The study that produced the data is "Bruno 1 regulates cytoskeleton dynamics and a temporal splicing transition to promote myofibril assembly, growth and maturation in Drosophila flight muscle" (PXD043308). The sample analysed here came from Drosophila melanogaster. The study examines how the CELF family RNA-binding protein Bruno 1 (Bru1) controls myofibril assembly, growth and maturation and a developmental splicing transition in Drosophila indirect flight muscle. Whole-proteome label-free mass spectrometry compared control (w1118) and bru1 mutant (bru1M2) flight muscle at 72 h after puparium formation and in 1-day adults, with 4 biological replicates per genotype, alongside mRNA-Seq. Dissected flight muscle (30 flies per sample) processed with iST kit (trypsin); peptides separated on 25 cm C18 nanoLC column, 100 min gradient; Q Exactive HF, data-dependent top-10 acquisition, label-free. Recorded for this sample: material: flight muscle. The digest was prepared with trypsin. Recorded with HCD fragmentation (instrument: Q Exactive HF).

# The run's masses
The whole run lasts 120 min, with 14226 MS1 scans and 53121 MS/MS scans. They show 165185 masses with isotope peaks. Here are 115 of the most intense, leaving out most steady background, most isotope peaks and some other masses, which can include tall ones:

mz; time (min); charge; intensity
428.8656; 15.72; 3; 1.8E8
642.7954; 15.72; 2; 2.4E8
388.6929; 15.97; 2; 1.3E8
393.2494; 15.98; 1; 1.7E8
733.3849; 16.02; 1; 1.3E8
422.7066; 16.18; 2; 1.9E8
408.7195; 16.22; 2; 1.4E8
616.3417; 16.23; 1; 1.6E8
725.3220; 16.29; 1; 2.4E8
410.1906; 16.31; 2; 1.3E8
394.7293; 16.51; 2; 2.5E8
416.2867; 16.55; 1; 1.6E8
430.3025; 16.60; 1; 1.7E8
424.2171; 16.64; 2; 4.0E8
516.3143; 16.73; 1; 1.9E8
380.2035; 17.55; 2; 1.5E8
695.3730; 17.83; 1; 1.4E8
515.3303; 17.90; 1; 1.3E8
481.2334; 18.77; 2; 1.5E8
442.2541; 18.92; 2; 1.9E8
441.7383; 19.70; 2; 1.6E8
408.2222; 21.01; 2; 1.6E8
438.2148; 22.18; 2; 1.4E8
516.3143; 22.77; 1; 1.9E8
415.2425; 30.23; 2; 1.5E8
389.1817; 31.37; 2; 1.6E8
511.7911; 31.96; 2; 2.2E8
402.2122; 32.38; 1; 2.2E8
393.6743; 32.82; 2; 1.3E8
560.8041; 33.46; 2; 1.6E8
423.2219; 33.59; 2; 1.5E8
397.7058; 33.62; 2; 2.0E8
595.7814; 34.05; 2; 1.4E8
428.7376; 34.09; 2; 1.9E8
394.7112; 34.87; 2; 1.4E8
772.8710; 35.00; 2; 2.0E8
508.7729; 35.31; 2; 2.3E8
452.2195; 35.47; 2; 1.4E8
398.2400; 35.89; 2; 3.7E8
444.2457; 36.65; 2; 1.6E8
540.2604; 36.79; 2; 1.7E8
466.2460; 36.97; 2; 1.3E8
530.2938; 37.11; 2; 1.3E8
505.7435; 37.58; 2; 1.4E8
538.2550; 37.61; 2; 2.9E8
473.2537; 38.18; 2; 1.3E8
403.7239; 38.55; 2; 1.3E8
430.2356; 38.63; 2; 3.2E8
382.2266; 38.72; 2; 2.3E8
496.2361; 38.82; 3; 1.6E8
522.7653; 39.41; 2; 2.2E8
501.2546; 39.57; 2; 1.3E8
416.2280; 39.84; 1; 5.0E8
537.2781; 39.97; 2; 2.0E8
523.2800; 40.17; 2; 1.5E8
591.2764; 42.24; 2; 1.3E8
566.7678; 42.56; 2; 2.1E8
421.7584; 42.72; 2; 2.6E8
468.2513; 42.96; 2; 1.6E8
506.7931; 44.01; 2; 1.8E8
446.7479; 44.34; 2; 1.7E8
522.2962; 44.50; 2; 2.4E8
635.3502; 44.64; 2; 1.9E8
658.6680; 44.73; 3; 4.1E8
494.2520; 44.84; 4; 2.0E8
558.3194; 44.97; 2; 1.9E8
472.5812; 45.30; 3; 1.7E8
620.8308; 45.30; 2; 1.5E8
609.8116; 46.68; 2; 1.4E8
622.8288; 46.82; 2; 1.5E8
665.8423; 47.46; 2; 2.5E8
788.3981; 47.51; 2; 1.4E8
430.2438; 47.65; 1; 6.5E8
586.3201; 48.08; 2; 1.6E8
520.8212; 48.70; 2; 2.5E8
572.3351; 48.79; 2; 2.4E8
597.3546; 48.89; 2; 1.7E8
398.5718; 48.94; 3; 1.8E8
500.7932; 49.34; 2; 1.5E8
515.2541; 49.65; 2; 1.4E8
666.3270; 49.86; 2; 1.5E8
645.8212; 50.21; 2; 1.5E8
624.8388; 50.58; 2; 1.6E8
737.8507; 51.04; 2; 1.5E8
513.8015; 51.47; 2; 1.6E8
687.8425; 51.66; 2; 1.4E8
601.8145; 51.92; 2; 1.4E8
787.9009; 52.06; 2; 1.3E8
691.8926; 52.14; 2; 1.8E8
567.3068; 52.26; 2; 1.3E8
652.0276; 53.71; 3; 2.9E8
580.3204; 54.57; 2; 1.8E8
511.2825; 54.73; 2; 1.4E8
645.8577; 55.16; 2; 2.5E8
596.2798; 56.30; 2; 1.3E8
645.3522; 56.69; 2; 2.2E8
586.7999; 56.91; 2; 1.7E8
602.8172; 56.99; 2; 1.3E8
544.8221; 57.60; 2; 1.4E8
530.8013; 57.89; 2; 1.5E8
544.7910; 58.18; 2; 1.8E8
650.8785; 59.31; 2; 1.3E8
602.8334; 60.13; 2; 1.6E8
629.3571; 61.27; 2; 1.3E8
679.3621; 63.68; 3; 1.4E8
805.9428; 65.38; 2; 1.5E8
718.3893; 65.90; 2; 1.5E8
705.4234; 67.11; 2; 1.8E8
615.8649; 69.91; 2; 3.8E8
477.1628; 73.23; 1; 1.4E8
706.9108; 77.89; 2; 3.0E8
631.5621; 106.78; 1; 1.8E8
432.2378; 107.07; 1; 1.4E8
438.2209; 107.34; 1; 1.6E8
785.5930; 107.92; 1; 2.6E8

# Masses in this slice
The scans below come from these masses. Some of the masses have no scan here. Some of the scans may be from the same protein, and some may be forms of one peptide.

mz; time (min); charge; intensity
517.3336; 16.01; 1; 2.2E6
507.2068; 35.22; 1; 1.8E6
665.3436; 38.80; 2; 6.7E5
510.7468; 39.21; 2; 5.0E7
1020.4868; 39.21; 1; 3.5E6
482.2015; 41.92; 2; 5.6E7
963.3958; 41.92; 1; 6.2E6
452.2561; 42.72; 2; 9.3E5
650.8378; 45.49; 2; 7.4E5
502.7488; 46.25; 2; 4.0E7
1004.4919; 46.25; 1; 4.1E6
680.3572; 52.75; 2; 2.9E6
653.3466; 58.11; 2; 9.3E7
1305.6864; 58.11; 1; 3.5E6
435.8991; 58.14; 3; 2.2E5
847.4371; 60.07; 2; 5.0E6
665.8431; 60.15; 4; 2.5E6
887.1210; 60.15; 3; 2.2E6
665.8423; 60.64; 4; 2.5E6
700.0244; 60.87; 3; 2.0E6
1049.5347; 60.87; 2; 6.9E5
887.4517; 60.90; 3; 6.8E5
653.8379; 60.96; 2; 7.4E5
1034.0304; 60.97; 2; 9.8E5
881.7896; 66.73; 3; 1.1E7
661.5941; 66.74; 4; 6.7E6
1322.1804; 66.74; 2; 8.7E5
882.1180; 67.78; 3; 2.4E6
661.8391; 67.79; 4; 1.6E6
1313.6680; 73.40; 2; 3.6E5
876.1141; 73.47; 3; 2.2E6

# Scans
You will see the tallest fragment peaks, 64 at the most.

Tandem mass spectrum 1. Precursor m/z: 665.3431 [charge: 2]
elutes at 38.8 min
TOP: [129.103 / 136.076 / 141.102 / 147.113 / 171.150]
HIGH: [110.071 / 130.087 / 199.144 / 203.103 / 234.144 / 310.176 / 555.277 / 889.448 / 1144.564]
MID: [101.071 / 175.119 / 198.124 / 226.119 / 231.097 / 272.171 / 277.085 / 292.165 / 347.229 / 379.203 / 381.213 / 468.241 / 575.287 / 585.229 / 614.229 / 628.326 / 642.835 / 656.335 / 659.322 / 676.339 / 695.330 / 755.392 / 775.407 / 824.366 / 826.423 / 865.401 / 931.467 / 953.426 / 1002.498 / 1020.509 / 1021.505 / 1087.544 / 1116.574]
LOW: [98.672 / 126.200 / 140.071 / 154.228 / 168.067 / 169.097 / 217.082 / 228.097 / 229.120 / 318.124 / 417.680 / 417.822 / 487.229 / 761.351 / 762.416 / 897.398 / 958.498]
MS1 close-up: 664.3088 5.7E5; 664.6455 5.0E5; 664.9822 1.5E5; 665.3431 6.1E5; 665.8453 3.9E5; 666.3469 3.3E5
Possible peptides:
1. K(+57.02)GGGFATVSSAYK (0.55)
2. (+57.02)-KGGGFATVSSAYK (0.20)
Protein: Myosin heavy chain, muscle (Mhc, P05661), if the peptide is right
Fragment ions for the leading candidate: y1-H2O at 129.103 | y1-NH3 at 130.087 | Y immonium at 136.076 | y1 at 147.113 | b2-NH3 at 226.119 | a3 at 272.171 | y2-H2O at 292.165 | y2 at 310.176 | b8-H2O^2+ at 379.203 | y3 at 381.213 | y4 at 468.241 | b5-NH3 at 487.229 | y5 at 555.277 | b6 at 575.287 | precursor-H2O^2+ at 656.335 | b7-NH3 at 659.322 | b7 at 676.339 | y7 at 755.392 | b8 at 775.407 | y8 at 826.423 | b10-H2O at 931.467 | b11-H2O at 1002.498 | b11 at 1020.509 | b11 isotope at 1021.505 | y11 at 1087.544 | y12 at 1144.564

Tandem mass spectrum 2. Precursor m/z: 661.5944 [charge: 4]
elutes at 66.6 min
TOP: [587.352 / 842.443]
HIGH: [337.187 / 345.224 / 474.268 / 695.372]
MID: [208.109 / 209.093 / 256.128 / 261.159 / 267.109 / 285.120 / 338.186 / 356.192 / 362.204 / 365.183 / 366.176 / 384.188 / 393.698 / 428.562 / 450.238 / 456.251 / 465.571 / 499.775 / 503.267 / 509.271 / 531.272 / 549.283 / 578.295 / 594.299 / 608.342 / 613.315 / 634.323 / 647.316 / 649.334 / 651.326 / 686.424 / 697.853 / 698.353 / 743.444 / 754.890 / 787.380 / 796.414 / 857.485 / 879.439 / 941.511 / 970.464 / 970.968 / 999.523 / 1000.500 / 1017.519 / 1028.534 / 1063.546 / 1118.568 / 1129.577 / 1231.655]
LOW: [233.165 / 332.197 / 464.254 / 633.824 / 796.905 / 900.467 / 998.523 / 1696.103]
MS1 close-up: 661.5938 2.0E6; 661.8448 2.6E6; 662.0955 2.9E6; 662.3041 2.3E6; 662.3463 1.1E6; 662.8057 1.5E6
Possible peptides:
1. QPGVVDAHLVMHQLTC(+57.02)NGVLEGIR (0.90)
Protein: Myosin heavy chain, muscle (Mhc, P05661)
Fragment ions: b2-H2O at 208.109 | b2-NH3 at 209.093 | y3 at 345.224 | b4-NH3 at 365.183 | b8-H2O^2+ at 393.698 | b9-H2O^2+ at 450.238 | y4-H2O at 456.251 | b5-NH3 at 464.254 | y4 at 474.268 | b10-H2O^2+ at 499.775 | b14^3+ at 509.271 | b6-H2O at 578.295 | y5 at 587.352 | b12-H2O^2+ at 633.824 | b17^3+ at 634.323 | b7-H2O at 649.334 | y6 at 686.424 | b13-H2O^2+ at 697.853 | b13-NH3^2+ at 698.353 | y7 at 743.444 | b14-NH3^2+ at 754.890 | b8-NH3 at 787.380 | y8 at 857.485 | b9-NH3 at 900.467 | b18-H2O^2+ at 970.464 | b18-NH3^2+ at 970.968 | b10-NH3 at 999.523 | y9-NH3 at 1000.500 | y9 at 1017.519 | y10 at 1118.568 | b11-H2O at 1129.577 | y11 at 1231.655

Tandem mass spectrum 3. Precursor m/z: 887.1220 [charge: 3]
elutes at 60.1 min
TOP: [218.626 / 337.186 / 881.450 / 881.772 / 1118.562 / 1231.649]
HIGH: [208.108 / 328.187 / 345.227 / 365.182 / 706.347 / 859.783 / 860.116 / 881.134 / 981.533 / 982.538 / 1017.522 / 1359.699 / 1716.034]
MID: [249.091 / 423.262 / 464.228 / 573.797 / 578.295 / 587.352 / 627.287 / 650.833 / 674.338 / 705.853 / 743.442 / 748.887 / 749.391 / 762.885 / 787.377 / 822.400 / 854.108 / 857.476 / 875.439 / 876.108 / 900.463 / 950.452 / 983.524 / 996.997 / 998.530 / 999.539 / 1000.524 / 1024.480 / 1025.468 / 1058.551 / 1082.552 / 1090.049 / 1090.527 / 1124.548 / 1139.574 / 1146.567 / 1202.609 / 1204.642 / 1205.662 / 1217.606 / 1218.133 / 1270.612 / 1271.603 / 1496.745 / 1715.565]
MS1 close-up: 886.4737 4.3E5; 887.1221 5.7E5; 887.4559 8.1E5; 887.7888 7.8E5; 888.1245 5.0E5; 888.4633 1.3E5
Against scan 2, the neutral mass is about 16.00 Da heavier. The peaks in common include scan 2's y3, y5, y7, y8, y9, y10 and y11.
Possible peptides:
1. QPGVVDAHLVM(+15.99)HQLTC(+57.02)NGVLEGIR (0.99)
Protein: Myosin heavy chain, muscle (Mhc, P05661)
Fragment ions: b2-H2O at 208.108 | y3 at 345.227 | b4-NH3 at 365.182 | b6-H2O at 578.295 | y5 at 587.352 | b12^2+ at 650.833 | b13-H2O^2+ at 705.853 | b13-NH3^2+ at 706.347 | y7 at 743.442 | y13^2+ at 748.887 | b14-NH3^2+ at 762.885 | b8-NH3 at 787.377 | y14^2+ at 822.400 | y8 at 857.476 | precursor-NH3^3+ at 881.450 | b9-NH3 at 900.463 | b17-NH3^2+ at 950.452 | y17^2+ at 996.997 | b10-H2O at 998.530 | b10-NH3 at 999.539 | y9 at 1017.522 | y19^2+ at 1090.049 | y10 at 1118.562 | y20^2+ at 1139.574 | b11-NH3 at 1146.567 | y22^2+ at 1217.606 | y11 at 1231.649 | y12 at 1359.699 | y13 at 1496.745

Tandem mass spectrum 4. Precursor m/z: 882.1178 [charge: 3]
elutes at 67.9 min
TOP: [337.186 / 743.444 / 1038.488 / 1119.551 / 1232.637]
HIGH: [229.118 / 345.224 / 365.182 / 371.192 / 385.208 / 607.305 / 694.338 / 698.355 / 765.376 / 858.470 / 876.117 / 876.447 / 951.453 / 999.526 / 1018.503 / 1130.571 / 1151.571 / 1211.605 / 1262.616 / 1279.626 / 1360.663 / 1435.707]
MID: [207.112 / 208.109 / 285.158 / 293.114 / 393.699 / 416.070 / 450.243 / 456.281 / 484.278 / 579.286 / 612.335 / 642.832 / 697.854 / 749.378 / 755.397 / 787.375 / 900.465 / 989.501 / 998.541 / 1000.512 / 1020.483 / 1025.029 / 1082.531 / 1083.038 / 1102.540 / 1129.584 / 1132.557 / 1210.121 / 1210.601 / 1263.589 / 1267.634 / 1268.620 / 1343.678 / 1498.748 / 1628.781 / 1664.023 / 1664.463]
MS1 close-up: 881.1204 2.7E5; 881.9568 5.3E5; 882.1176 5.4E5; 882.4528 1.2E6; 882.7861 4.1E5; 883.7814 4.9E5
Compared with scan 2, the neutral mass is about 0.98 Da heavier. Recurring here: that scan's y3 and y7. Shifted by that mass: scan 2's y8 to 858.470, y9 to 1018.503, y10 to 1119.551, y11 to 1232.637.
Possible peptides:
1. QPGVVDAHLVMHQLTC(+57.02)N(+0.98)GVLEGIR (0.99)
Protein: Myosin heavy chain, muscle (Mhc, P05661)
Fragment ions: b2-H2O at 208.109 | y3 at 345.224 | b4-NH3 at 365.182 | int GVVD at 371.192 | int VVDA at 385.208 | b8-H2O^2+ at 393.699 | b9-H2O^2+ at 450.243 | b6-NH3 at 579.286 | b12^2+ at 642.832 | b13-H2O^2+ at 697.854 | b13-NH3^2+ at 698.355 | y7 at 743.444 | y13^2+ at 749.378 | b8-NH3 at 787.375 | y8 at 858.470 | precursor-H2O^3+ at 876.117 | precursor-NH3^3+ at 876.447 | b9-NH3 at 900.465 | b17^2+ at 951.453 | y17^2+ at 989.501 | b10-H2O at 998.541 | b10-NH3 at 999.526 | y9 at 1018.503 | b19-H2O^2+ at 1020.483 | y18^2+ at 1025.029 | y19^2+ at 1082.531 | y19^2+ isotope at 1083.038 | y10-NH3 at 1102.540 | y10 at 1119.551 | b11-H2O at 1129.584 | b11-NH3 at 1130.571 | y22^2+ at 1210.121 | y11 at 1232.637 | b12-NH3 at 1267.634 | y12-NH3 at 1343.678 | y14 at 1628.781

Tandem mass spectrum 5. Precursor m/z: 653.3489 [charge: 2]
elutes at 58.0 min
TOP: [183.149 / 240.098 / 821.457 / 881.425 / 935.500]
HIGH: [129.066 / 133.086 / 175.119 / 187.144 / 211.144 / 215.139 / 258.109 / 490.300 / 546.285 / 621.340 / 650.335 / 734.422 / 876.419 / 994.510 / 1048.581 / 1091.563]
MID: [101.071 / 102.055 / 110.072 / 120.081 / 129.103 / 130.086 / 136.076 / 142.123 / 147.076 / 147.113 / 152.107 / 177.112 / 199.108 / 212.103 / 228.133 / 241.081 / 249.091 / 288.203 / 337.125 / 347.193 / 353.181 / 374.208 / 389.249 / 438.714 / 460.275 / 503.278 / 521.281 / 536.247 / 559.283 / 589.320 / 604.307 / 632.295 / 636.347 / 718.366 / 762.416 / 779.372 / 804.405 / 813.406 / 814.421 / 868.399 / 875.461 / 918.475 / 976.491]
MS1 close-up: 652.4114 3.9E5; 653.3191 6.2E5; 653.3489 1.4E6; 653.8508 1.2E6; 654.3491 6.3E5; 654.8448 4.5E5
Possible peptides:
1. EQLNSLMTTLR (0.99)
Protein: Myosin heavy chain, muscle (Mhc, P05661)
Fragment ions: Q immonium at 101.071 | a1 at 102.055 | y1 at 175.119 | b2-H2O at 240.098 | b2-NH3 at 241.081 | b2 at 258.109 | y2 at 288.203 | b3-H2O at 353.181 | y3 at 389.249 | y4 at 490.300 | y5-NH3 at 604.307 | y5 at 621.340 | y6 at 734.422 | y7 at 821.457 | y8-NH3 at 918.475 | y8 at 935.500 | y9 at 1048.581

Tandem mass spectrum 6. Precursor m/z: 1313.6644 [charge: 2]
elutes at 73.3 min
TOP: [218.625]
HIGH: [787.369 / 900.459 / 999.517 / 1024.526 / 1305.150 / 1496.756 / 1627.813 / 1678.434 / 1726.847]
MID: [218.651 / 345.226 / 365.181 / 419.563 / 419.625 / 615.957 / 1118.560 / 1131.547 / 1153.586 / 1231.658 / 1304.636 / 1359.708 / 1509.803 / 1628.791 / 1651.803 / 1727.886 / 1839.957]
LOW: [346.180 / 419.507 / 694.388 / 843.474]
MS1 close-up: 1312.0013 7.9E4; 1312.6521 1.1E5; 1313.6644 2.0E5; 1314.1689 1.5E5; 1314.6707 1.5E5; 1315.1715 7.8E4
Relative to scan 2, the neutral mass is about 17.03 Da lighter. The peaks in common include that scan's y3, y10 and y11.
Possible peptides:
1. (-17.03)-QPGVVDAHLVMHQLTC(+57.02)NGVLEGIR (0.90)
Protein: Myosin heavy chain, muscle (Mhc, P05661)
Fragment ions: y3 at 345.226 | b4 at 365.181 | b8 at 787.369 | b9 at 900.459 | b10 at 999.517 | y18^2+ at 1024.526 | y10 at 1118.560 | y11 at 1231.658 | precursor-H2O^2+ at 1304.636 | precursor-NH3^2+ at 1305.150 | y12 at 1359.708 | y13 at 1496.756 | y14 at 1627.813 | y15 at 1726.847 | y16 at 1839.957

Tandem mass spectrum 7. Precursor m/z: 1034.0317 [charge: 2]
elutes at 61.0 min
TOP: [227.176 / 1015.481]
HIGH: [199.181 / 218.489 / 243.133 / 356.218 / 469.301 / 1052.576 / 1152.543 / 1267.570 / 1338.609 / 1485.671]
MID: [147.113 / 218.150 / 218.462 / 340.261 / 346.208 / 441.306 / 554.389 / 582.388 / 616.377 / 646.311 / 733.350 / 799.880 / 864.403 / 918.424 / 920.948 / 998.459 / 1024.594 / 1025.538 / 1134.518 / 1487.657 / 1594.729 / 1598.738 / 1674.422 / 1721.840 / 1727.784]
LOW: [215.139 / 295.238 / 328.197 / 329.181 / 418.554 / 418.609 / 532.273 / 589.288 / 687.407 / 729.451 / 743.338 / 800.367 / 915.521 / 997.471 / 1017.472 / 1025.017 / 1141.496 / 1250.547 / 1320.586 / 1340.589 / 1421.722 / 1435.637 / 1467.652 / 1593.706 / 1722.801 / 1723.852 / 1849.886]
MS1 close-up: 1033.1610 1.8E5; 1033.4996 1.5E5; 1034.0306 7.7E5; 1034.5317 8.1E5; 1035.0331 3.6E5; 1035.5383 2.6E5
Possible peptides: unassigned

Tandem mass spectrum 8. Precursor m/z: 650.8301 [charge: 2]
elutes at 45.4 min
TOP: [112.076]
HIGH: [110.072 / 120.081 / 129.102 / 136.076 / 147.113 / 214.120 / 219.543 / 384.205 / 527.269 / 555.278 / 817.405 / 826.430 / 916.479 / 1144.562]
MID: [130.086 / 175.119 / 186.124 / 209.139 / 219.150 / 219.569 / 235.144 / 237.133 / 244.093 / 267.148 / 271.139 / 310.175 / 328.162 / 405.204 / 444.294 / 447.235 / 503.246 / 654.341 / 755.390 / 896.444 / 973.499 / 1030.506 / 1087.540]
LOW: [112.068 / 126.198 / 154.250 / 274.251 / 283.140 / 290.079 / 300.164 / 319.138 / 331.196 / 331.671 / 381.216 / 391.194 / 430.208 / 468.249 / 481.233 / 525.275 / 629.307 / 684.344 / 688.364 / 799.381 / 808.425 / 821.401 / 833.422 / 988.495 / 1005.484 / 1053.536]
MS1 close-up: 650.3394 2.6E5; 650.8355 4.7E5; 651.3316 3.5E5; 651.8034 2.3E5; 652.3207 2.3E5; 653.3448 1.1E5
Possible peptides:
1. K(+27.99)GGGFATVSSAYK (0.90)
Protein: Myosin heavy chain, muscle (Mhc, P05661)
Fragment ions: F immonium at 120.081 | a1 at 129.102 | y1-NH3 at 130.086 | Y immonium at 136.076 | y1 at 147.113 | a2 at 186.124 | b2 at 214.120 | b3 at 271.139 | a4 at 300.164 | y2 at 310.175 | int GGGF at 319.138 | b4 at 328.162 | y3 at 381.216 | y8-NH3^2+ at 405.204 | y4 at 468.249 | y5 at 555.278 | b7-H2O at 629.307 | y6 at 654.341 | y7 at 755.390 | y8-H2O at 808.425 | y8 at 826.430 | b9 at 833.422 | y9 at 973.499 | y10 at 1030.506 | y11 at 1087.540 | y12 at 1144.562

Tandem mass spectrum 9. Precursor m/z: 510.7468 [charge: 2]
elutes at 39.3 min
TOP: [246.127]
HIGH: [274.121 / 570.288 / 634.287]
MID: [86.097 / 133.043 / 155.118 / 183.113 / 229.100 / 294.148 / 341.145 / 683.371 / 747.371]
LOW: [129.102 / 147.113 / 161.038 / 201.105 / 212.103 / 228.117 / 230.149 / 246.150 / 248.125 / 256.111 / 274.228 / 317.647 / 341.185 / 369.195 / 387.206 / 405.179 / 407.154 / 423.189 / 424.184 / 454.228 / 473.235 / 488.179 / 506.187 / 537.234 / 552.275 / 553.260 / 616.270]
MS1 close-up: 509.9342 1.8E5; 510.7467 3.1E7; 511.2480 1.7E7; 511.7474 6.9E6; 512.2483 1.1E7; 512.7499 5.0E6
Possible peptides:
1. C(+57.02)IIPNEM(+15.99)K (0.99)
Protein: Myosin heavy chain, muscle (Mhc, P05661)
Fragment ions: L/I immonium at 86.097 | y1-H2O at 129.102 | a1 at 133.043 | y1 at 147.113 | int PN at 212.103 | y2-CH4SO at 230.149 | a2 at 246.127 | b2-H2O at 256.111 | b2 at 274.121 | y2 at 294.148 | y5^2+ at 317.647 | int PNE at 341.145 | b3-H2O at 369.195 | b3 at 387.206 | y3-H2O at 405.179 | y3 at 423.189 | int IPNE at 454.228 | y4-CH4SO at 473.235 | int PNEM(+15.99) at 488.179 | y4 at 537.234 | y5-CH4SO at 570.288 | y5 at 634.287 | y6-CH4SO at 683.371 | y6 at 747.371

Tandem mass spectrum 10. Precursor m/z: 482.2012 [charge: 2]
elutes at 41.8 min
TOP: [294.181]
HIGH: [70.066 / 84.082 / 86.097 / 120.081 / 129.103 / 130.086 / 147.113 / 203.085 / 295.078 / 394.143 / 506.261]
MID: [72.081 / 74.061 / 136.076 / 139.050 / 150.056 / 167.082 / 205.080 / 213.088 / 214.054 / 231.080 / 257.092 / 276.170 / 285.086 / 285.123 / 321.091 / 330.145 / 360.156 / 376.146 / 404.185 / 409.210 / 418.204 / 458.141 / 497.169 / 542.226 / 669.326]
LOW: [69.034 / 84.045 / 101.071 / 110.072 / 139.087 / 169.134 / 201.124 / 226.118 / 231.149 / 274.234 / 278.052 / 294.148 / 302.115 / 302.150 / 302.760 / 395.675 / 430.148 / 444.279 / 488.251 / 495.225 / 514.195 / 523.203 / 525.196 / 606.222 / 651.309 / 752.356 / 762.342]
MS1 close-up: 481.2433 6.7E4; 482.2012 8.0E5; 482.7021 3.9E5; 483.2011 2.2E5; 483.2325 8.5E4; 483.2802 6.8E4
Possible peptides:
1. M(+15.99)M(+15.99)YPDFK (0.99)
Protein: Myosin heavy chain, muscle (Mhc, P05661)
Fragment ions: P immonium at 70.066 | K-NH3 immonium at 84.082 | F immonium at 120.081 | y1-H2O at 129.103 | y1-NH3 at 130.086 | Y immonium at 136.076 | y1 at 147.113 | int PD at 213.088 | b2-CH4SO at 231.080 | y2-H2O at 276.170 | y2 at 294.181 | b2 at 295.078 | int PDF at 360.156 | b3-CH4SO at 394.143 | y3 at 409.210 | a3 at 430.148 | b3 at 458.141 | y4-H2O at 488.251 | y4 at 506.261 | b5-CH4SO at 606.222 | y5-H2O at 651.309 | y5 at 669.326 | y6-CH4SO at 752.356

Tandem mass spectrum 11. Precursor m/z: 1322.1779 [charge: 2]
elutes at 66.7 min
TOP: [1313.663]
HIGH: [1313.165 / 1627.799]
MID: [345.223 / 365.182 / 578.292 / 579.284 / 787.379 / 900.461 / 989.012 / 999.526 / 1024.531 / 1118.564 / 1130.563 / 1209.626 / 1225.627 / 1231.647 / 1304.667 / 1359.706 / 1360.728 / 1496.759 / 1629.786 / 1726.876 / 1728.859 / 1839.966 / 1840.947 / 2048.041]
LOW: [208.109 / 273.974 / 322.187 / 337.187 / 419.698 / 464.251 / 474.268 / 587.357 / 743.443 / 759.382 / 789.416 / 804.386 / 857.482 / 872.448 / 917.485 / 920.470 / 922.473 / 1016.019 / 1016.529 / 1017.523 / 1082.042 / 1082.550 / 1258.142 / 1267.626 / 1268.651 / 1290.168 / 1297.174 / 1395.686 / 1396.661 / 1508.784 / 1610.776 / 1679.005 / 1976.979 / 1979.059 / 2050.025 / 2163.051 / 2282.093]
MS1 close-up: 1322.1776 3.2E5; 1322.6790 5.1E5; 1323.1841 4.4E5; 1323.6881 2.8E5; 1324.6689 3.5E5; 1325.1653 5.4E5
Same neutral mass as scan 2, in a different charge state and at about the same time. Recurring here: that scan's y3, y4, y5, y7, y8, y9, y10 and y11.
Possible peptides:
1. QPGVVDAHLVMHQLTC(+57.02)NGVLEGIR (0.99)
Protein: Myosin heavy chain, muscle (Mhc, P05661)
Fragment ions: b2-H2O at 208.109 | int AHL at 322.187 | y3 at 345.223 | b4-NH3 at 365.182 | b5-NH3 at 464.251 | y4 at 474.268 | b6-H2O at 578.292 | b6-NH3 at 579.284 | y5 at 587.357 | y7 at 743.443 | b8-NH3 at 787.379 | b8 at 804.386 | y8 at 857.482 | b9-NH3 at 900.461 | b9 at 917.485 | y16^2+ at 920.470 | y17^2+ at 989.012 | b10-NH3 at 999.526 | y18-NH3^2+ at 1016.019 | y9 at 1017.523 | y18^2+ at 1024.531 | y19^2+ at 1082.042 | y19^2+ isotope at 1082.550 | y10 at 1118.564 | b11-NH3 at 1130.563 | y22^2+ at 1209.626 | y11 at 1231.647 | y23^2+ at 1258.142 | b12-NH3 at 1267.626 | precursor-H2O^2+ at 1313.165 | precursor-NH3^2+ at 1313.663 | y12 at 1359.706 | b13-NH3 at 1395.686 | y13 at 1496.759 | b14-NH3 at 1508.784 | y14-NH3 at 1610.776 | y14 at 1627.799 | y15 at 1726.876 | y16 at 1839.966 | y18 at 2048.041 | y19 at 2163.051 | b21-NH3 at 2282.093

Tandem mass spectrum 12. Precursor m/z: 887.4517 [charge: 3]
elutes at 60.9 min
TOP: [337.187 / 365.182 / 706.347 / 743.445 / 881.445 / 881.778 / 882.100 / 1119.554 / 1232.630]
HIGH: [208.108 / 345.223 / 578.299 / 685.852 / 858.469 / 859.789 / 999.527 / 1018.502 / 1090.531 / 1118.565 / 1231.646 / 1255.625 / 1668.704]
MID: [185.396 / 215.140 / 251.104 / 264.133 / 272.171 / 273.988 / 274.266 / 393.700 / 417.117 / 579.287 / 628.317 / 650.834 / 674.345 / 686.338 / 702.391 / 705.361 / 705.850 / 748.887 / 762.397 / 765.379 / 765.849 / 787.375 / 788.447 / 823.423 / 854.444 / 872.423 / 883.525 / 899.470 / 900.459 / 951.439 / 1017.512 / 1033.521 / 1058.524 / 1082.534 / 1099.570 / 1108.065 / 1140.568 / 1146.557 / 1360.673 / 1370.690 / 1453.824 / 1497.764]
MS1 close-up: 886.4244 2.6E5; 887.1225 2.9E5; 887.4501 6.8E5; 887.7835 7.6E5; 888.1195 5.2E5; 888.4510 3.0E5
Against scan 3, the neutral mass is about 0.99 Da heavier. The peaks in common include that scan's b12^2+, y3 and y7. Shifted by that mass: scan 3's y8 to 858.469, y9 to 1018.502, y10 to 1119.554, y11 to 1232.630, y12 to 1360.673.
Possible peptides:
1. QPGVVDAHLVM(+15.99)HQLTC(+57.02)N(+0.98)GVLEGIR (0.90)
Protein: Myosin heavy chain, muscle (Mhc, P05661)
Fragment ions: b2-H2O at 208.108 | int LT at 215.140 | y3 at 345.223 | b4-NH3 at 365.182 | b8-H2O^2+ at 393.700 | b6-H2O at 578.299 | b6-NH3 at 579.287 | b12^2+ at 650.834 | b13-H2O^2+ at 705.850 | b13-NH3^2+ at 706.347 | y7 at 743.445 | b14-H2O^2+ at 762.397 | b8-NH3 at 787.375 | y8 at 858.469 | y15^2+ at 872.423 | precursor-H2O^3+ at 881.445 | precursor-NH3^3+ at 881.778 | b9-H2O at 899.470 | b9-NH3 at 900.459 | b10-NH3 at 999.527 | y9 at 1018.502 | y19^2+ at 1090.531 | y10 at 1119.554 | b11-NH3 at 1146.557 | y11 at 1232.630 | y12 at 1360.673 | y13 at 1497.764

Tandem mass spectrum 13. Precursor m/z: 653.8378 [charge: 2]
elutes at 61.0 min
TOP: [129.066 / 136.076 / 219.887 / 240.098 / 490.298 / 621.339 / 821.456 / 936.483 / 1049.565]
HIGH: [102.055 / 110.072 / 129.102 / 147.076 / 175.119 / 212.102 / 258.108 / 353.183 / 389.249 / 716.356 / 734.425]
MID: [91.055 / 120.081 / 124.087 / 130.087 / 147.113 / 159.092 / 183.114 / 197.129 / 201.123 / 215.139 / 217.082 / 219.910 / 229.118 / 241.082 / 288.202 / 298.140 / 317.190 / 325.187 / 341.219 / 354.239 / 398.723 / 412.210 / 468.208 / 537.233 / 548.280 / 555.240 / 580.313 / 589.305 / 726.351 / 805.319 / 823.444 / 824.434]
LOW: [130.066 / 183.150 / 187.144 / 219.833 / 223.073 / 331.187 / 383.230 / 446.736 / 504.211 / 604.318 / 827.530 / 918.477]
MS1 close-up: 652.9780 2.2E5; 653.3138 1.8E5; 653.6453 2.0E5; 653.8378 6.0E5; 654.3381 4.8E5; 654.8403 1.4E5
Compared with scan 5, the neutral mass is about 0.98 Da heavier. Shared peaks include that scan's b2, y1, y2, y3, y4, y5, y6 and y7. Moved by the same mass: scan 5's y8 to 936.483, y9 to 1049.565.
Possible peptides:
1. EQLN(+0.98)SLMTTLR (0.99)
Protein: Myosin heavy chain, muscle (Mhc, P05661)
Fragment ions: a1 at 102.055 | y1 at 175.119 | int SL-H2O at 183.114 | int TL-CO at 187.144 | int TL-H2O at 197.129 | int SL at 201.123 | int TL at 215.139 | int LN(+0.98) at 229.118 | b2-H2O at 240.098 | b2-NH3 at 241.082 | b2 at 258.108 | y2 at 288.202 | b3-H2O at 353.183 | y3 at 389.249 | b4-H2O at 468.208 | y4 at 490.298 | b5-H2O at 555.240 | y10-H2O^2+ at 580.313 | y5-NH3 at 604.318 | y5 at 621.339 | y6 at 734.425 | y7 at 821.456 | y8-H2O at 918.477 | y8 at 936.483 | y9 at 1049.565

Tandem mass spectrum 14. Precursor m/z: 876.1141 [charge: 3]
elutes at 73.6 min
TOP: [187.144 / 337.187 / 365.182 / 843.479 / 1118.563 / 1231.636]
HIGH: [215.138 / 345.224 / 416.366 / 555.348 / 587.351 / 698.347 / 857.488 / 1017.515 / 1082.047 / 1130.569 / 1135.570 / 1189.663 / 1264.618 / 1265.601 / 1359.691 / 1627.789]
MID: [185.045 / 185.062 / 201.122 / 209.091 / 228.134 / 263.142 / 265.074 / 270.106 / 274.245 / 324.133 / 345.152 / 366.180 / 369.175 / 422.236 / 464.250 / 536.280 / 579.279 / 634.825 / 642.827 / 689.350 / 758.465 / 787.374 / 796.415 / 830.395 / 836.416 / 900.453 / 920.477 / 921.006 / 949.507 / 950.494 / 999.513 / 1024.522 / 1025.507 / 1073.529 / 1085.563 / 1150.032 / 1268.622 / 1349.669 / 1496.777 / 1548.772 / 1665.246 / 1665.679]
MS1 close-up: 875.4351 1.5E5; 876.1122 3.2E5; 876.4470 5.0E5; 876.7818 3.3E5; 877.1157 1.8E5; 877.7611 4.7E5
Same neutral mass as scan 6, in a different charge state and at about the same time. Shared peaks include scan 6's b10, y3, y10, y11, y12, y13, y14 and y18^2+.
Possible peptides:
1. (-17.03)-QPGVVDAHLVMHQLTC(+57.02)NGVLEGIR (0.99)
Protein: Myosin heavy chain, muscle (Mhc, P05661)
Fragment ions: int LT-CO at 187.144 | b2 at 209.091 | int LT at 215.138 | a4 at 337.187 | y3 at 345.224 | b4 at 365.182 | b5 at 464.250 | b6 at 579.279 | y5 at 587.351 | b13-H2O^2+ at 689.350 | b13^2+ at 698.347 | b8 at 787.374 | b15-H2O^2+ at 796.415 | y8 at 857.488 | b9 at 900.453 | y16^2+ at 920.477 | b10 at 999.513 | y9 at 1017.515 | y18^2+ at 1024.522 | y19-NH3^2+ at 1073.529 | y19^2+ at 1082.047 | y10 at 1118.563 | b11 at 1130.569 | y11 at 1231.636 | y12 at 1359.691 | y13 at 1496.777 | y14 at 1627.789

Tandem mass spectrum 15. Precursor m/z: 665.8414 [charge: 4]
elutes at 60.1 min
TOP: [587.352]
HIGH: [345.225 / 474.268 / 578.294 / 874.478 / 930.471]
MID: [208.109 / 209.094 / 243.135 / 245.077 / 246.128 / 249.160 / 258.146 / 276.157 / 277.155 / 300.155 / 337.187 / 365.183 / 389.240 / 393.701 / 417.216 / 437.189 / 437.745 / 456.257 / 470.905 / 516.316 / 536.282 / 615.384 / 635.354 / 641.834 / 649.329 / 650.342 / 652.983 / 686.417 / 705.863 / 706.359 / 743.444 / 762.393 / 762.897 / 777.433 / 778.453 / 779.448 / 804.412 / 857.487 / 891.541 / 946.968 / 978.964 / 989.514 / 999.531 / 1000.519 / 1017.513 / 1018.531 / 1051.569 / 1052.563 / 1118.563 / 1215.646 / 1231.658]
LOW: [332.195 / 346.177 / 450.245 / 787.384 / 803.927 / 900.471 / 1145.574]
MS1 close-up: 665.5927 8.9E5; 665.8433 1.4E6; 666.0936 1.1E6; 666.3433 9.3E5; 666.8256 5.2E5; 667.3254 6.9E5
Possible peptides:
1. QPGVVDAHLVM(+15.99)HQLTC(+57.02)NGVLEGIR picked at isotope +1 (0.85)
Protein: Myosin heavy chain, muscle (Mhc, P05661)
Fragment ions: b2-H2O at 208.109 | b2-NH3 at 209.094 | int LE at 243.135 | int LEG at 300.155 | y3 at 345.225 | b4-NH3 at 365.183 | b8-H2O^2+ at 393.701 | b9-H2O^2+ at 450.245 | y4-H2O at 456.257 | y4 at 474.268 | b6-H2O at 578.294 | y5 at 587.352 | b7-H2O at 649.329 | y6 at 686.417 | y7 at 743.444 | b14-H2O^2+ at 762.393 | b14-NH3^2+ at 762.897 | b8-NH3 at 787.384 | b8 at 804.412 | y8 at 857.487 | b9-NH3 at 900.471 | b18-NH3^2+ at 978.964 | b10-NH3 at 999.531 | y9 at 1017.513 | y10 at 1118.563 | b11-H2O at 1145.574 | y11 at 1231.658

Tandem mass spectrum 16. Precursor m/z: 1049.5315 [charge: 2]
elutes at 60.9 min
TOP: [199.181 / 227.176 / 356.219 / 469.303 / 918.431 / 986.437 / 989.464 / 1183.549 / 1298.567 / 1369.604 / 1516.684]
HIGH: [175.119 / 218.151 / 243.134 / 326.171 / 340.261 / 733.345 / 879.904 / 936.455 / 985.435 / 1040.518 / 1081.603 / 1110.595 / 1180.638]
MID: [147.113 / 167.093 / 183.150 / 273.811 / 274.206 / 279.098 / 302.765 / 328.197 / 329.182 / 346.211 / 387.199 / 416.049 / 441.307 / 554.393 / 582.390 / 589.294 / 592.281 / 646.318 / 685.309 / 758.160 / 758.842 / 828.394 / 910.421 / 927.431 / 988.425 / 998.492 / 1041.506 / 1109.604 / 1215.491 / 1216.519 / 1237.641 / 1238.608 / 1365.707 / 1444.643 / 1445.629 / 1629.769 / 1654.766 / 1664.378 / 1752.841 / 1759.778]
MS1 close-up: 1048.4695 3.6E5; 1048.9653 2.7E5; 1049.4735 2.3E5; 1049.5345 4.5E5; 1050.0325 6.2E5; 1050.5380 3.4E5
Possible peptides:
1. LLIEIFADH(+57.02)AGQSGGGEQAK (0.90)
Protein: Myosin heavy chain, muscle (Mhc, P05661)
Fragment ions: y1 at 147.113 | a2 at 199.181 | y2 at 218.151 | b2 at 227.176 | int IE at 243.134 | y3-H2O at 328.197 | y3-NH3 at 329.182 | b3 at 340.261 | y3 at 346.211 | int LIE at 356.219 | a4 at 441.307 | b4 at 469.303 | a5 at 554.393 | b5 at 582.390 | y6 at 589.294 | y12^2+ at 592.281 | y7 at 646.318 | y14^2+ at 685.309 | y8 at 733.345 | y15^2+ at 758.842 | y17^2+ at 879.904 | y10 at 918.431 | y18-H2O^2+ at 927.431 | y18^2+ at 936.455 | y11 at 989.464 | precursor-H2O^2+ at 1040.518 | a9 at 1081.603 | b9 at 1109.604 | b10 at 1180.638 | y12 at 1183.549 | b11 at 1237.641 | y13 at 1298.567 | b12 at 1365.707 | y14 at 1369.604 | y15 at 1516.684 | y16 at 1629.769 | b17 at 1752.841

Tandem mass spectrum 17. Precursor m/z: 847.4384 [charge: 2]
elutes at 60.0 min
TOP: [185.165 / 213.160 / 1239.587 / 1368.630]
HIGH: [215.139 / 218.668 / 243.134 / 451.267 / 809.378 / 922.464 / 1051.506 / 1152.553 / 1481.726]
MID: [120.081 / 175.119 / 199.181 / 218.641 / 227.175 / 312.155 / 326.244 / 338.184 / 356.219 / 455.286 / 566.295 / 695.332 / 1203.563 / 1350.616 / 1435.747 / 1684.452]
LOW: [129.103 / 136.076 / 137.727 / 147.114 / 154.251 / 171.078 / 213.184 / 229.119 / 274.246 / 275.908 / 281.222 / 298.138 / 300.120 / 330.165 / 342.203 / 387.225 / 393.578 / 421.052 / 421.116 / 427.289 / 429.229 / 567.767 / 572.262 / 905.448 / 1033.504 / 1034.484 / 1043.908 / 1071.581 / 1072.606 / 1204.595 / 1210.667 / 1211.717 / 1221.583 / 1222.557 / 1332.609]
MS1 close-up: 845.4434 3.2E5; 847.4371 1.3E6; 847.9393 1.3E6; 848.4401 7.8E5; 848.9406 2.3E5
Possible peptides:
1. VLIESTELNEDLYR (0.99)
Protein: Myosin heavy chain, muscle (Mhc, P05661)
Fragment ions: Y immonium at 136.076 | y1 at 175.119 | a2 at 185.165 | int LI-CO at 199.181 | b2 at 213.160 | int IE-CO at 215.139 | int LI at 227.175 | int DL at 229.119 | int IE at 243.134 | int IES-H2O at 312.155 | b3 at 326.244 | int IES at 330.165 | y2 at 338.184 | int LIE at 356.219 | a4 at 427.289 | y3 at 451.267 | b4 at 455.286 | y4 at 566.295 | y5 at 695.332 | y6 at 809.378 | y7 at 922.464 | y8-H2O at 1033.504 | y8-NH3 at 1034.484 | y8 at 1051.506 | y9 at 1152.553 | y10-H2O at 1221.583 | y10-NH3 at 1222.557 | y10 at 1239.587 | y11-H2O at 1350.616 | y11 at 1368.630 | y12 at 1481.726

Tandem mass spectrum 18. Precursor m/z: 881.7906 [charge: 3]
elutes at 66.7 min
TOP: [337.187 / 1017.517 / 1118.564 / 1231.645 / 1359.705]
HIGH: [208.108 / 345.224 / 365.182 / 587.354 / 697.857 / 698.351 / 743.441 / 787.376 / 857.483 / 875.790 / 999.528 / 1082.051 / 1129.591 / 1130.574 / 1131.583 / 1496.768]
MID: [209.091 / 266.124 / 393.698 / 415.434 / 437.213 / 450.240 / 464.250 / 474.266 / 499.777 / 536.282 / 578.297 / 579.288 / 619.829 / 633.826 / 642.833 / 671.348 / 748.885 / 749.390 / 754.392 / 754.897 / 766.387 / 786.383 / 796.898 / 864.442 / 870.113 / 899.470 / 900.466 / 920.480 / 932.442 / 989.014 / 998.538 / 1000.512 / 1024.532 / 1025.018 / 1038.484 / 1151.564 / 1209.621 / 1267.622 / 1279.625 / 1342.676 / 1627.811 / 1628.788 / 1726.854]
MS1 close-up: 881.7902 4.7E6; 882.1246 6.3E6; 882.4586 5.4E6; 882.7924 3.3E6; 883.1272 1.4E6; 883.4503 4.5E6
Same neutral mass as scan 2, at another charge and at about the same time. The peaks in common include scan 2's y3, y4, y5, y7, y8, y9, y10 and y11.
Possible peptides:
1. QPGVVDAHLVMHQLTC(+57.02)NGVLEGIR (0.99)
Protein: Myosin heavy chain, muscle (Mhc, P05661)
Fragment ions: b2-H2O at 208.108 | b2-NH3 at 209.091 | int HQ at 266.124 | y3 at 345.224 | b4-NH3 at 365.182 | b8-H2O^2+ at 393.698 | int DAHL at 437.213 | b9-H2O^2+ at 450.240 | b5-NH3 at 464.250 | y4 at 474.266 | b10-H2O^2+ at 499.777 | b6-H2O at 578.297 | y5 at 587.354 | b12-H2O^2+ at 633.826 | b12^2+ at 642.833 | y12-H2O^2+ at 671.348 | b13-H2O^2+ at 697.857 | b13-NH3^2+ at 698.351 | y7 at 743.441 | y13^2+ at 748.885 | y13^2+ isotope at 749.390 | b14-H2O^2+ at 754.392 | b14-NH3^2+ at 754.897 | b8-H2O at 786.383 | b8-NH3 at 787.376 | y8 at 857.483 | precursor-H2O^3+ at 875.790 | b9-H2O at 899.470 | b9-NH3 at 900.466 | y16^2+ at 920.480 | y17^2+ at 989.014 | b10-H2O at 998.538 | b10-NH3 at 999.528 | y9 at 1017.517 | y18^2+ at 1024.532 | y19^2+ at 1082.051 | y10 at 1118.564 | b11-H2O at 1129.591 | b11-NH3 at 1130.574 | y20^2+ at 1131.583 | y22^2+ at 1209.621 | y11 at 1231.645 | b12-NH3 at 1267.622 | y12-NH3 at 1342.676 | y12 at 1359.705 | y13 at 1496.768 | y14 at 1627.811 | y15 at 1726.854

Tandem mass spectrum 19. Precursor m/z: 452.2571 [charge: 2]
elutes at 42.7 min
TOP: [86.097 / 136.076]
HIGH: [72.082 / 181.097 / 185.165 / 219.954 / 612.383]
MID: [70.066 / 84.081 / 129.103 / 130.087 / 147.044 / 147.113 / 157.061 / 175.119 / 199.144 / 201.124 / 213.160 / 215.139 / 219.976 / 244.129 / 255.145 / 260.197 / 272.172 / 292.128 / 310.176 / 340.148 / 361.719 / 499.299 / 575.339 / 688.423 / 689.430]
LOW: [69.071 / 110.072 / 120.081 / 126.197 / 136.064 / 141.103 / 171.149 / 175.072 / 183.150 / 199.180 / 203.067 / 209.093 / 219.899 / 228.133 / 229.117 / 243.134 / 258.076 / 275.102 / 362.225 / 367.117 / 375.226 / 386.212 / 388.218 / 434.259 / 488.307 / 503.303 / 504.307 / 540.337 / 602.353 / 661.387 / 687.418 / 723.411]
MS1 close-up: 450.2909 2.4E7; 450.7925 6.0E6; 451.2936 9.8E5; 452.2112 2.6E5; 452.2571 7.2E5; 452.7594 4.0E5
Possible peptides:
1. YQILNPR (0.99)
Protein: Myosin heavy chain, muscle (Mhc, P05661)
Fragment ions: P immonium at 70.066 | L/I immonium at 86.097 | Y immonium at 136.076 | y1 at 175.119 | int LN at 228.133 | y2-NH3 at 255.145 | y2 at 272.172 | b2-NH3 at 275.102 | b2 at 292.128 | y3 at 386.212 | y4 at 499.299 | y5 at 612.383 | y6-NH3 at 723.411

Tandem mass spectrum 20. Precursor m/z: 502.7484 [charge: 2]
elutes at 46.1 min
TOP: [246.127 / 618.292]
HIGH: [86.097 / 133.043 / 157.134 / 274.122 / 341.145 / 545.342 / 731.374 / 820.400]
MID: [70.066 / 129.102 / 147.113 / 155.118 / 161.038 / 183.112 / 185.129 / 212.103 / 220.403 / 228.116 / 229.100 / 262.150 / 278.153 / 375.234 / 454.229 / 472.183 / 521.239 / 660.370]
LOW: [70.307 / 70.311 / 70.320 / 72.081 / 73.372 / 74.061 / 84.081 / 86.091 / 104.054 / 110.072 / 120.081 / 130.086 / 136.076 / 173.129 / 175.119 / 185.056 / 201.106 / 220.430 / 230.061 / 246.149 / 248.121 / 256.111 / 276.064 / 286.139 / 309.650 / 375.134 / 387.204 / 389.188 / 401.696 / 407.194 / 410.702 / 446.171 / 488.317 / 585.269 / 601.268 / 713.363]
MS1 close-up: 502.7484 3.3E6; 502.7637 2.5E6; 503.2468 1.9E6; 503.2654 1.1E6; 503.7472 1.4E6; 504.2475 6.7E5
Relative to scan 9, the neutral mass is about 16.00 Da lighter. The peaks in common include that scan's b2, b3 and y1. Moved by the same mass, divided by the ion's charge: scan 9's y2 to 278.153, y3 to 407.194, y4 to 521.239, y5 to 618.292, y5^2+ to 309.650.
Possible peptides:
1. C(+57.02)IIPNEMK (0.99)
Protein: Myosin heavy chain, muscle (Mhc, P05661)
Fragment ions: P immonium at 70.066 | K-NH3 immonium at 84.081 | L/I immonium at 86.097 | M immonium at 104.054 | y1-H2O at 129.102 | y1-NH3 at 130.086 | a1 at 133.043 | y1 at 147.113 | int PN at 212.103 | a2 at 246.127 | b2-H2O at 256.111 | b2 at 274.122 | y2 at 278.153 | y5^2+ at 309.650 | int PNE at 341.145 | int NEM at 375.134 | b3 at 387.204 | y3-H2O at 389.188 | y3 at 407.194 | int IPNE at 454.229 | int PNEM at 472.183 | y4 at 521.239 | y5-NH3 at 601.268 | y5 at 618.292 | y6-H2O at 713.363 | y6 at 731.374

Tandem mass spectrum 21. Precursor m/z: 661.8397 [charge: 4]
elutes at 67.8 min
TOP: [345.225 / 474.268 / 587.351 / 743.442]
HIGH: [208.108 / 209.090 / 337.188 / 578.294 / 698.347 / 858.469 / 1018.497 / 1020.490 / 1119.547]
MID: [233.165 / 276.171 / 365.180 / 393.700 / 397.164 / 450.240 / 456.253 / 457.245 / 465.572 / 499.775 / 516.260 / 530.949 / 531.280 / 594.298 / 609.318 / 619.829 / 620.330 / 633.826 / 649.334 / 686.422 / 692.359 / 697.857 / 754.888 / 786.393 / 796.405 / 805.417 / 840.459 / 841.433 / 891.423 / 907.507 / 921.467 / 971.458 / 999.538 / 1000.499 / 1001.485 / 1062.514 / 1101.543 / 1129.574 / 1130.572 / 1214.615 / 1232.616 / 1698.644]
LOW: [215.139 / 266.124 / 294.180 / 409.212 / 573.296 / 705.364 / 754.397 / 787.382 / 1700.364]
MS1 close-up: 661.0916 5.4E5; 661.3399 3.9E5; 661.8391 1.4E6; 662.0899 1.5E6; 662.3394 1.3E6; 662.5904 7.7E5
Same neutral mass as scan 4, at another charge and at about the same time. Shared peaks include that scan's y3, y7, y8, y9 and y10.
Possible peptides:
1. QPGVVDAHLVMHQLTC(+57.02)N(+0.98)GVLEGIR (0.90)
Protein: Myosin heavy chain, muscle (Mhc, P05661)
Fragment ions: b2-H2O at 208.108 | b2-NH3 at 209.090 | int LT at 215.139 | int HQ at 266.124 | y5^2+ at 294.180 | y3 at 345.225 | b4-NH3 at 365.180 | b8-H2O^2+ at 393.700 | int MHQ at 397.164 | b9-H2O^2+ at 450.240 | y4-H2O at 456.253 | y4-NH3 at 457.245 | y4 at 474.268 | b10-H2O^2+ at 499.775 | b6-H2O at 578.294 | y5 at 587.351 | b12-H2O^2+ at 633.826 | b7-H2O at 649.334 | y6 at 686.422 | b13-H2O^2+ at 697.857 | b13-NH3^2+ at 698.347 | y7 at 743.442 | b14-H2O^2+ at 754.397 | b14-NH3^2+ at 754.888 | b15-NH3^2+ at 805.417 | y8-H2O at 840.459 | y8 at 858.469 | b18-NH3^2+ at 971.458 | y9 at 1018.497 | b19-H2O^2+ at 1020.490 | y10-H2O at 1101.543 | y10 at 1119.547 | b11-H2O at 1129.574 | b11-NH3 at 1130.572 | y11-H2O at 1214.615

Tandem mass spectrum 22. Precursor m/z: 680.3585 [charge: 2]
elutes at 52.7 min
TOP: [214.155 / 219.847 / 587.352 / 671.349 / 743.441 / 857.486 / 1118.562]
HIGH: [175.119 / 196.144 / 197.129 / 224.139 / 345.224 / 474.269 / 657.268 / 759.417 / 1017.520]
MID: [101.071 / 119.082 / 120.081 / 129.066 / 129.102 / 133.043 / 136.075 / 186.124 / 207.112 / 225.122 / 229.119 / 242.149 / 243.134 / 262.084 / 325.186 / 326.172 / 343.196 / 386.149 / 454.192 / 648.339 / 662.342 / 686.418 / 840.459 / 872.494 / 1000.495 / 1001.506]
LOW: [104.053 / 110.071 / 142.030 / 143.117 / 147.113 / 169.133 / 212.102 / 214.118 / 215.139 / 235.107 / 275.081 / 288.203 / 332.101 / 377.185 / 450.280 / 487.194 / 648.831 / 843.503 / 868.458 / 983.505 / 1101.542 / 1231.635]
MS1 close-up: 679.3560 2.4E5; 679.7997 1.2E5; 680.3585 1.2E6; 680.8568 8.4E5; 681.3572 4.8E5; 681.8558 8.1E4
Relative to scan 11, the neutral mass is about 1283.64 Da lighter. The peaks in common include scan 11's y3, y4, y5, y7, y8, y9, y10 and y11.
Possible peptides:
1. QLTC(+57.02)NGVLEGIR (0.99)
Protein: Myosin heavy chain, muscle (Mhc, P05661)
Fragment ions: a1 at 101.071 | C(cam) immonium at 133.043 | y1 at 175.119 | int LT-H2O at 197.129 | a2 at 214.155 | int LT at 215.139 | b2-H2O at 224.139 | b2-NH3 at 225.122 | b2 at 242.149 | int LE at 243.134 | int TC(+57.02) at 262.084 | int C(+57.02)N at 275.081 | y2 at 288.203 | b3-H2O at 325.186 | b3-NH3 at 326.172 | int C(+57.02)NG at 332.101 | b3 at 343.196 | y3 at 345.224 | y4 at 474.269 | y5 at 587.352 | b6-NH3 at 657.268 | precursor-H2O^2+ at 671.349 | y6 at 686.418 | y7 at 743.441 | y8-NH3 at 840.459 | y8 at 857.486 | y9-NH3 at 1000.495 | y9 at 1017.520 | y10-NH3 at 1101.542 | y10 at 1118.562 | y11 at 1231.635

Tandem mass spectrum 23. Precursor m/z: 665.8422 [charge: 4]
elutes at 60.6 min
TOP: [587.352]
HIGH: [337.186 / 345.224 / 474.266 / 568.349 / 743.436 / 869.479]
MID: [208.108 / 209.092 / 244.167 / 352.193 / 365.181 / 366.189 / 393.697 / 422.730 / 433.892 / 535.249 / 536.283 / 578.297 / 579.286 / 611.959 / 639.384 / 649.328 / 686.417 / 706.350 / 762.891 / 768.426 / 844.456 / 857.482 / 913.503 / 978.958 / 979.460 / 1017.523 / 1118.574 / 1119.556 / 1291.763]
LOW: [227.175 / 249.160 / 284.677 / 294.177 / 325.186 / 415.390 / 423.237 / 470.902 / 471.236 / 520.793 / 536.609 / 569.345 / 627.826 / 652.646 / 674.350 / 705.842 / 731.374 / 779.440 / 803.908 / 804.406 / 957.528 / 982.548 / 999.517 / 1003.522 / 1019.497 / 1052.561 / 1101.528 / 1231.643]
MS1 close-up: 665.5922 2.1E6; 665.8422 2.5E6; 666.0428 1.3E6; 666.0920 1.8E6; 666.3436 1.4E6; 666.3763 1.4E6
Possible peptides:
1. QPGVVDAHLVM(+15.99)HQLTC(+57.02)NGVLEGIR picked at isotope +1 (0.90)
Protein: Myosin heavy chain, muscle (Mhc, P05661)
Fragment ions: b2-H2O at 208.108 | b2-NH3 at 209.092 | y5^2+ at 294.177 | y3 at 345.224 | b4-NH3 at 365.181 | b8-H2O^2+ at 393.697 | y4 at 474.266 | y5-H2O at 569.345 | b6-H2O at 578.297 | b6-NH3 at 579.286 | y5 at 587.352 | b7-H2O at 649.328 | y6 at 686.417 | b13-H2O^2+ at 705.842 | b13-NH3^2+ at 706.350 | y7 at 743.436 | b14-NH3^2+ at 762.891 | b8 at 804.406 | y8 at 857.482 | b18-NH3^2+ at 978.958 | b18-NH3^2+ isotope at 979.460 | b10-NH3 at 999.517 | y9 at 1017.523 | y10-NH3 at 1101.528 | y10 at 1118.574 | y11 at 1231.643

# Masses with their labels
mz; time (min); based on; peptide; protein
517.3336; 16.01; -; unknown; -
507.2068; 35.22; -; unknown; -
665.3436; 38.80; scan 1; K(+57.02)GGGFATVSSAYK (uncertain); Mhc, if the peptide is right
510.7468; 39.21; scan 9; C(+57.02)IIPNEM(+15.99)K; Mhc
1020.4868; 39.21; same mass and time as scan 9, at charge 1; C(+57.02)IIPNEM(+15.99)K; Mhc
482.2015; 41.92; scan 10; M(+15.99)M(+15.99)YPDFK; Mhc
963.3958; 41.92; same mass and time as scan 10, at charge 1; M(+15.99)M(+15.99)YPDFK; Mhc
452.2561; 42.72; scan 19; YQILNPR; Mhc
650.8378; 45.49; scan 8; K(+27.99)GGGFATVSSAYK; Mhc
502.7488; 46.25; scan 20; C(+57.02)IIPNEMK; Mhc
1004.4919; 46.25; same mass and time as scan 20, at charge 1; C(+57.02)IIPNEMK; Mhc
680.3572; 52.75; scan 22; QLTC(+57.02)NGVLEGIR; Mhc
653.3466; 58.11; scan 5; EQLNSLMTTLR; Mhc
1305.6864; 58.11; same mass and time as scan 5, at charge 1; EQLNSLMTTLR; Mhc
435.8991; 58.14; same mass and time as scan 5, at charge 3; EQLNSLMTTLR; Mhc
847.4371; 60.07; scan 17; VLIESTELNEDLYR; Mhc
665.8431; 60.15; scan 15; QPGVVDAHLVM(+15.99)HQLTC(+57.02)NGVLEGIR picked at isotope +1; Mhc
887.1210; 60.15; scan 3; QPGVVDAHLVM(+15.99)HQLTC(+57.02)NGVLEGIR; Mhc
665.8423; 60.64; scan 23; QPGVVDAHLVM(+15.99)HQLTC(+57.02)NGVLEGIR picked at isotope +1; Mhc
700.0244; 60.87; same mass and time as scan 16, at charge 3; LLIEIFADH(+57.02)AGQSGGGEQAK; Mhc
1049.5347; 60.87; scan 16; LLIEIFADH(+57.02)AGQSGGGEQAK; Mhc
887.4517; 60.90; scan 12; QPGVVDAHLVM(+15.99)HQLTC(+57.02)N(+0.98)GVLEGIR; Mhc
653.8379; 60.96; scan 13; EQLN(+0.98)SLMTTLR; Mhc
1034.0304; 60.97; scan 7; unknown; -
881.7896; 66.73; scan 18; QPGVVDAHLVMHQLTC(+57.02)NGVLEGIR; Mhc
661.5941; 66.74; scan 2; QPGVVDAHLVMHQLTC(+57.02)NGVLEGIR; Mhc
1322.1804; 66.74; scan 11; QPGVVDAHLVMHQLTC(+57.02)NGVLEGIR; Mhc
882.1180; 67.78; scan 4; QPGVVDAHLVMHQLTC(+57.02)N(+0.98)GVLEGIR; Mhc
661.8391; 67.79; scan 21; QPGVVDAHLVMHQLTC(+57.02)N(+0.98)GVLEGIR; Mhc
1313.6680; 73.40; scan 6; (-17.03)-QPGVVDAHLVMHQLTC(+57.02)NGVLEGIR; Mhc
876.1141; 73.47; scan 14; (-17.03)-QPGVVDAHLVMHQLTC(+57.02)NGVLEGIR; Mhc

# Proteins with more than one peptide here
- Scans 2, 3, 4, 5, 6, 8, 9, 10, 11, 12, 13, 14, 15, 16, 17, 18, 19, 20, 21, 22 and 23: 9 peptides of Myosin heavy chain, muscle (Mhc, P05661). These scans cover residues 616-635, 641-664, 673-704, 714-720, 723-729 and 743-756 of its 1962 residues. Scan 1 may belong here too.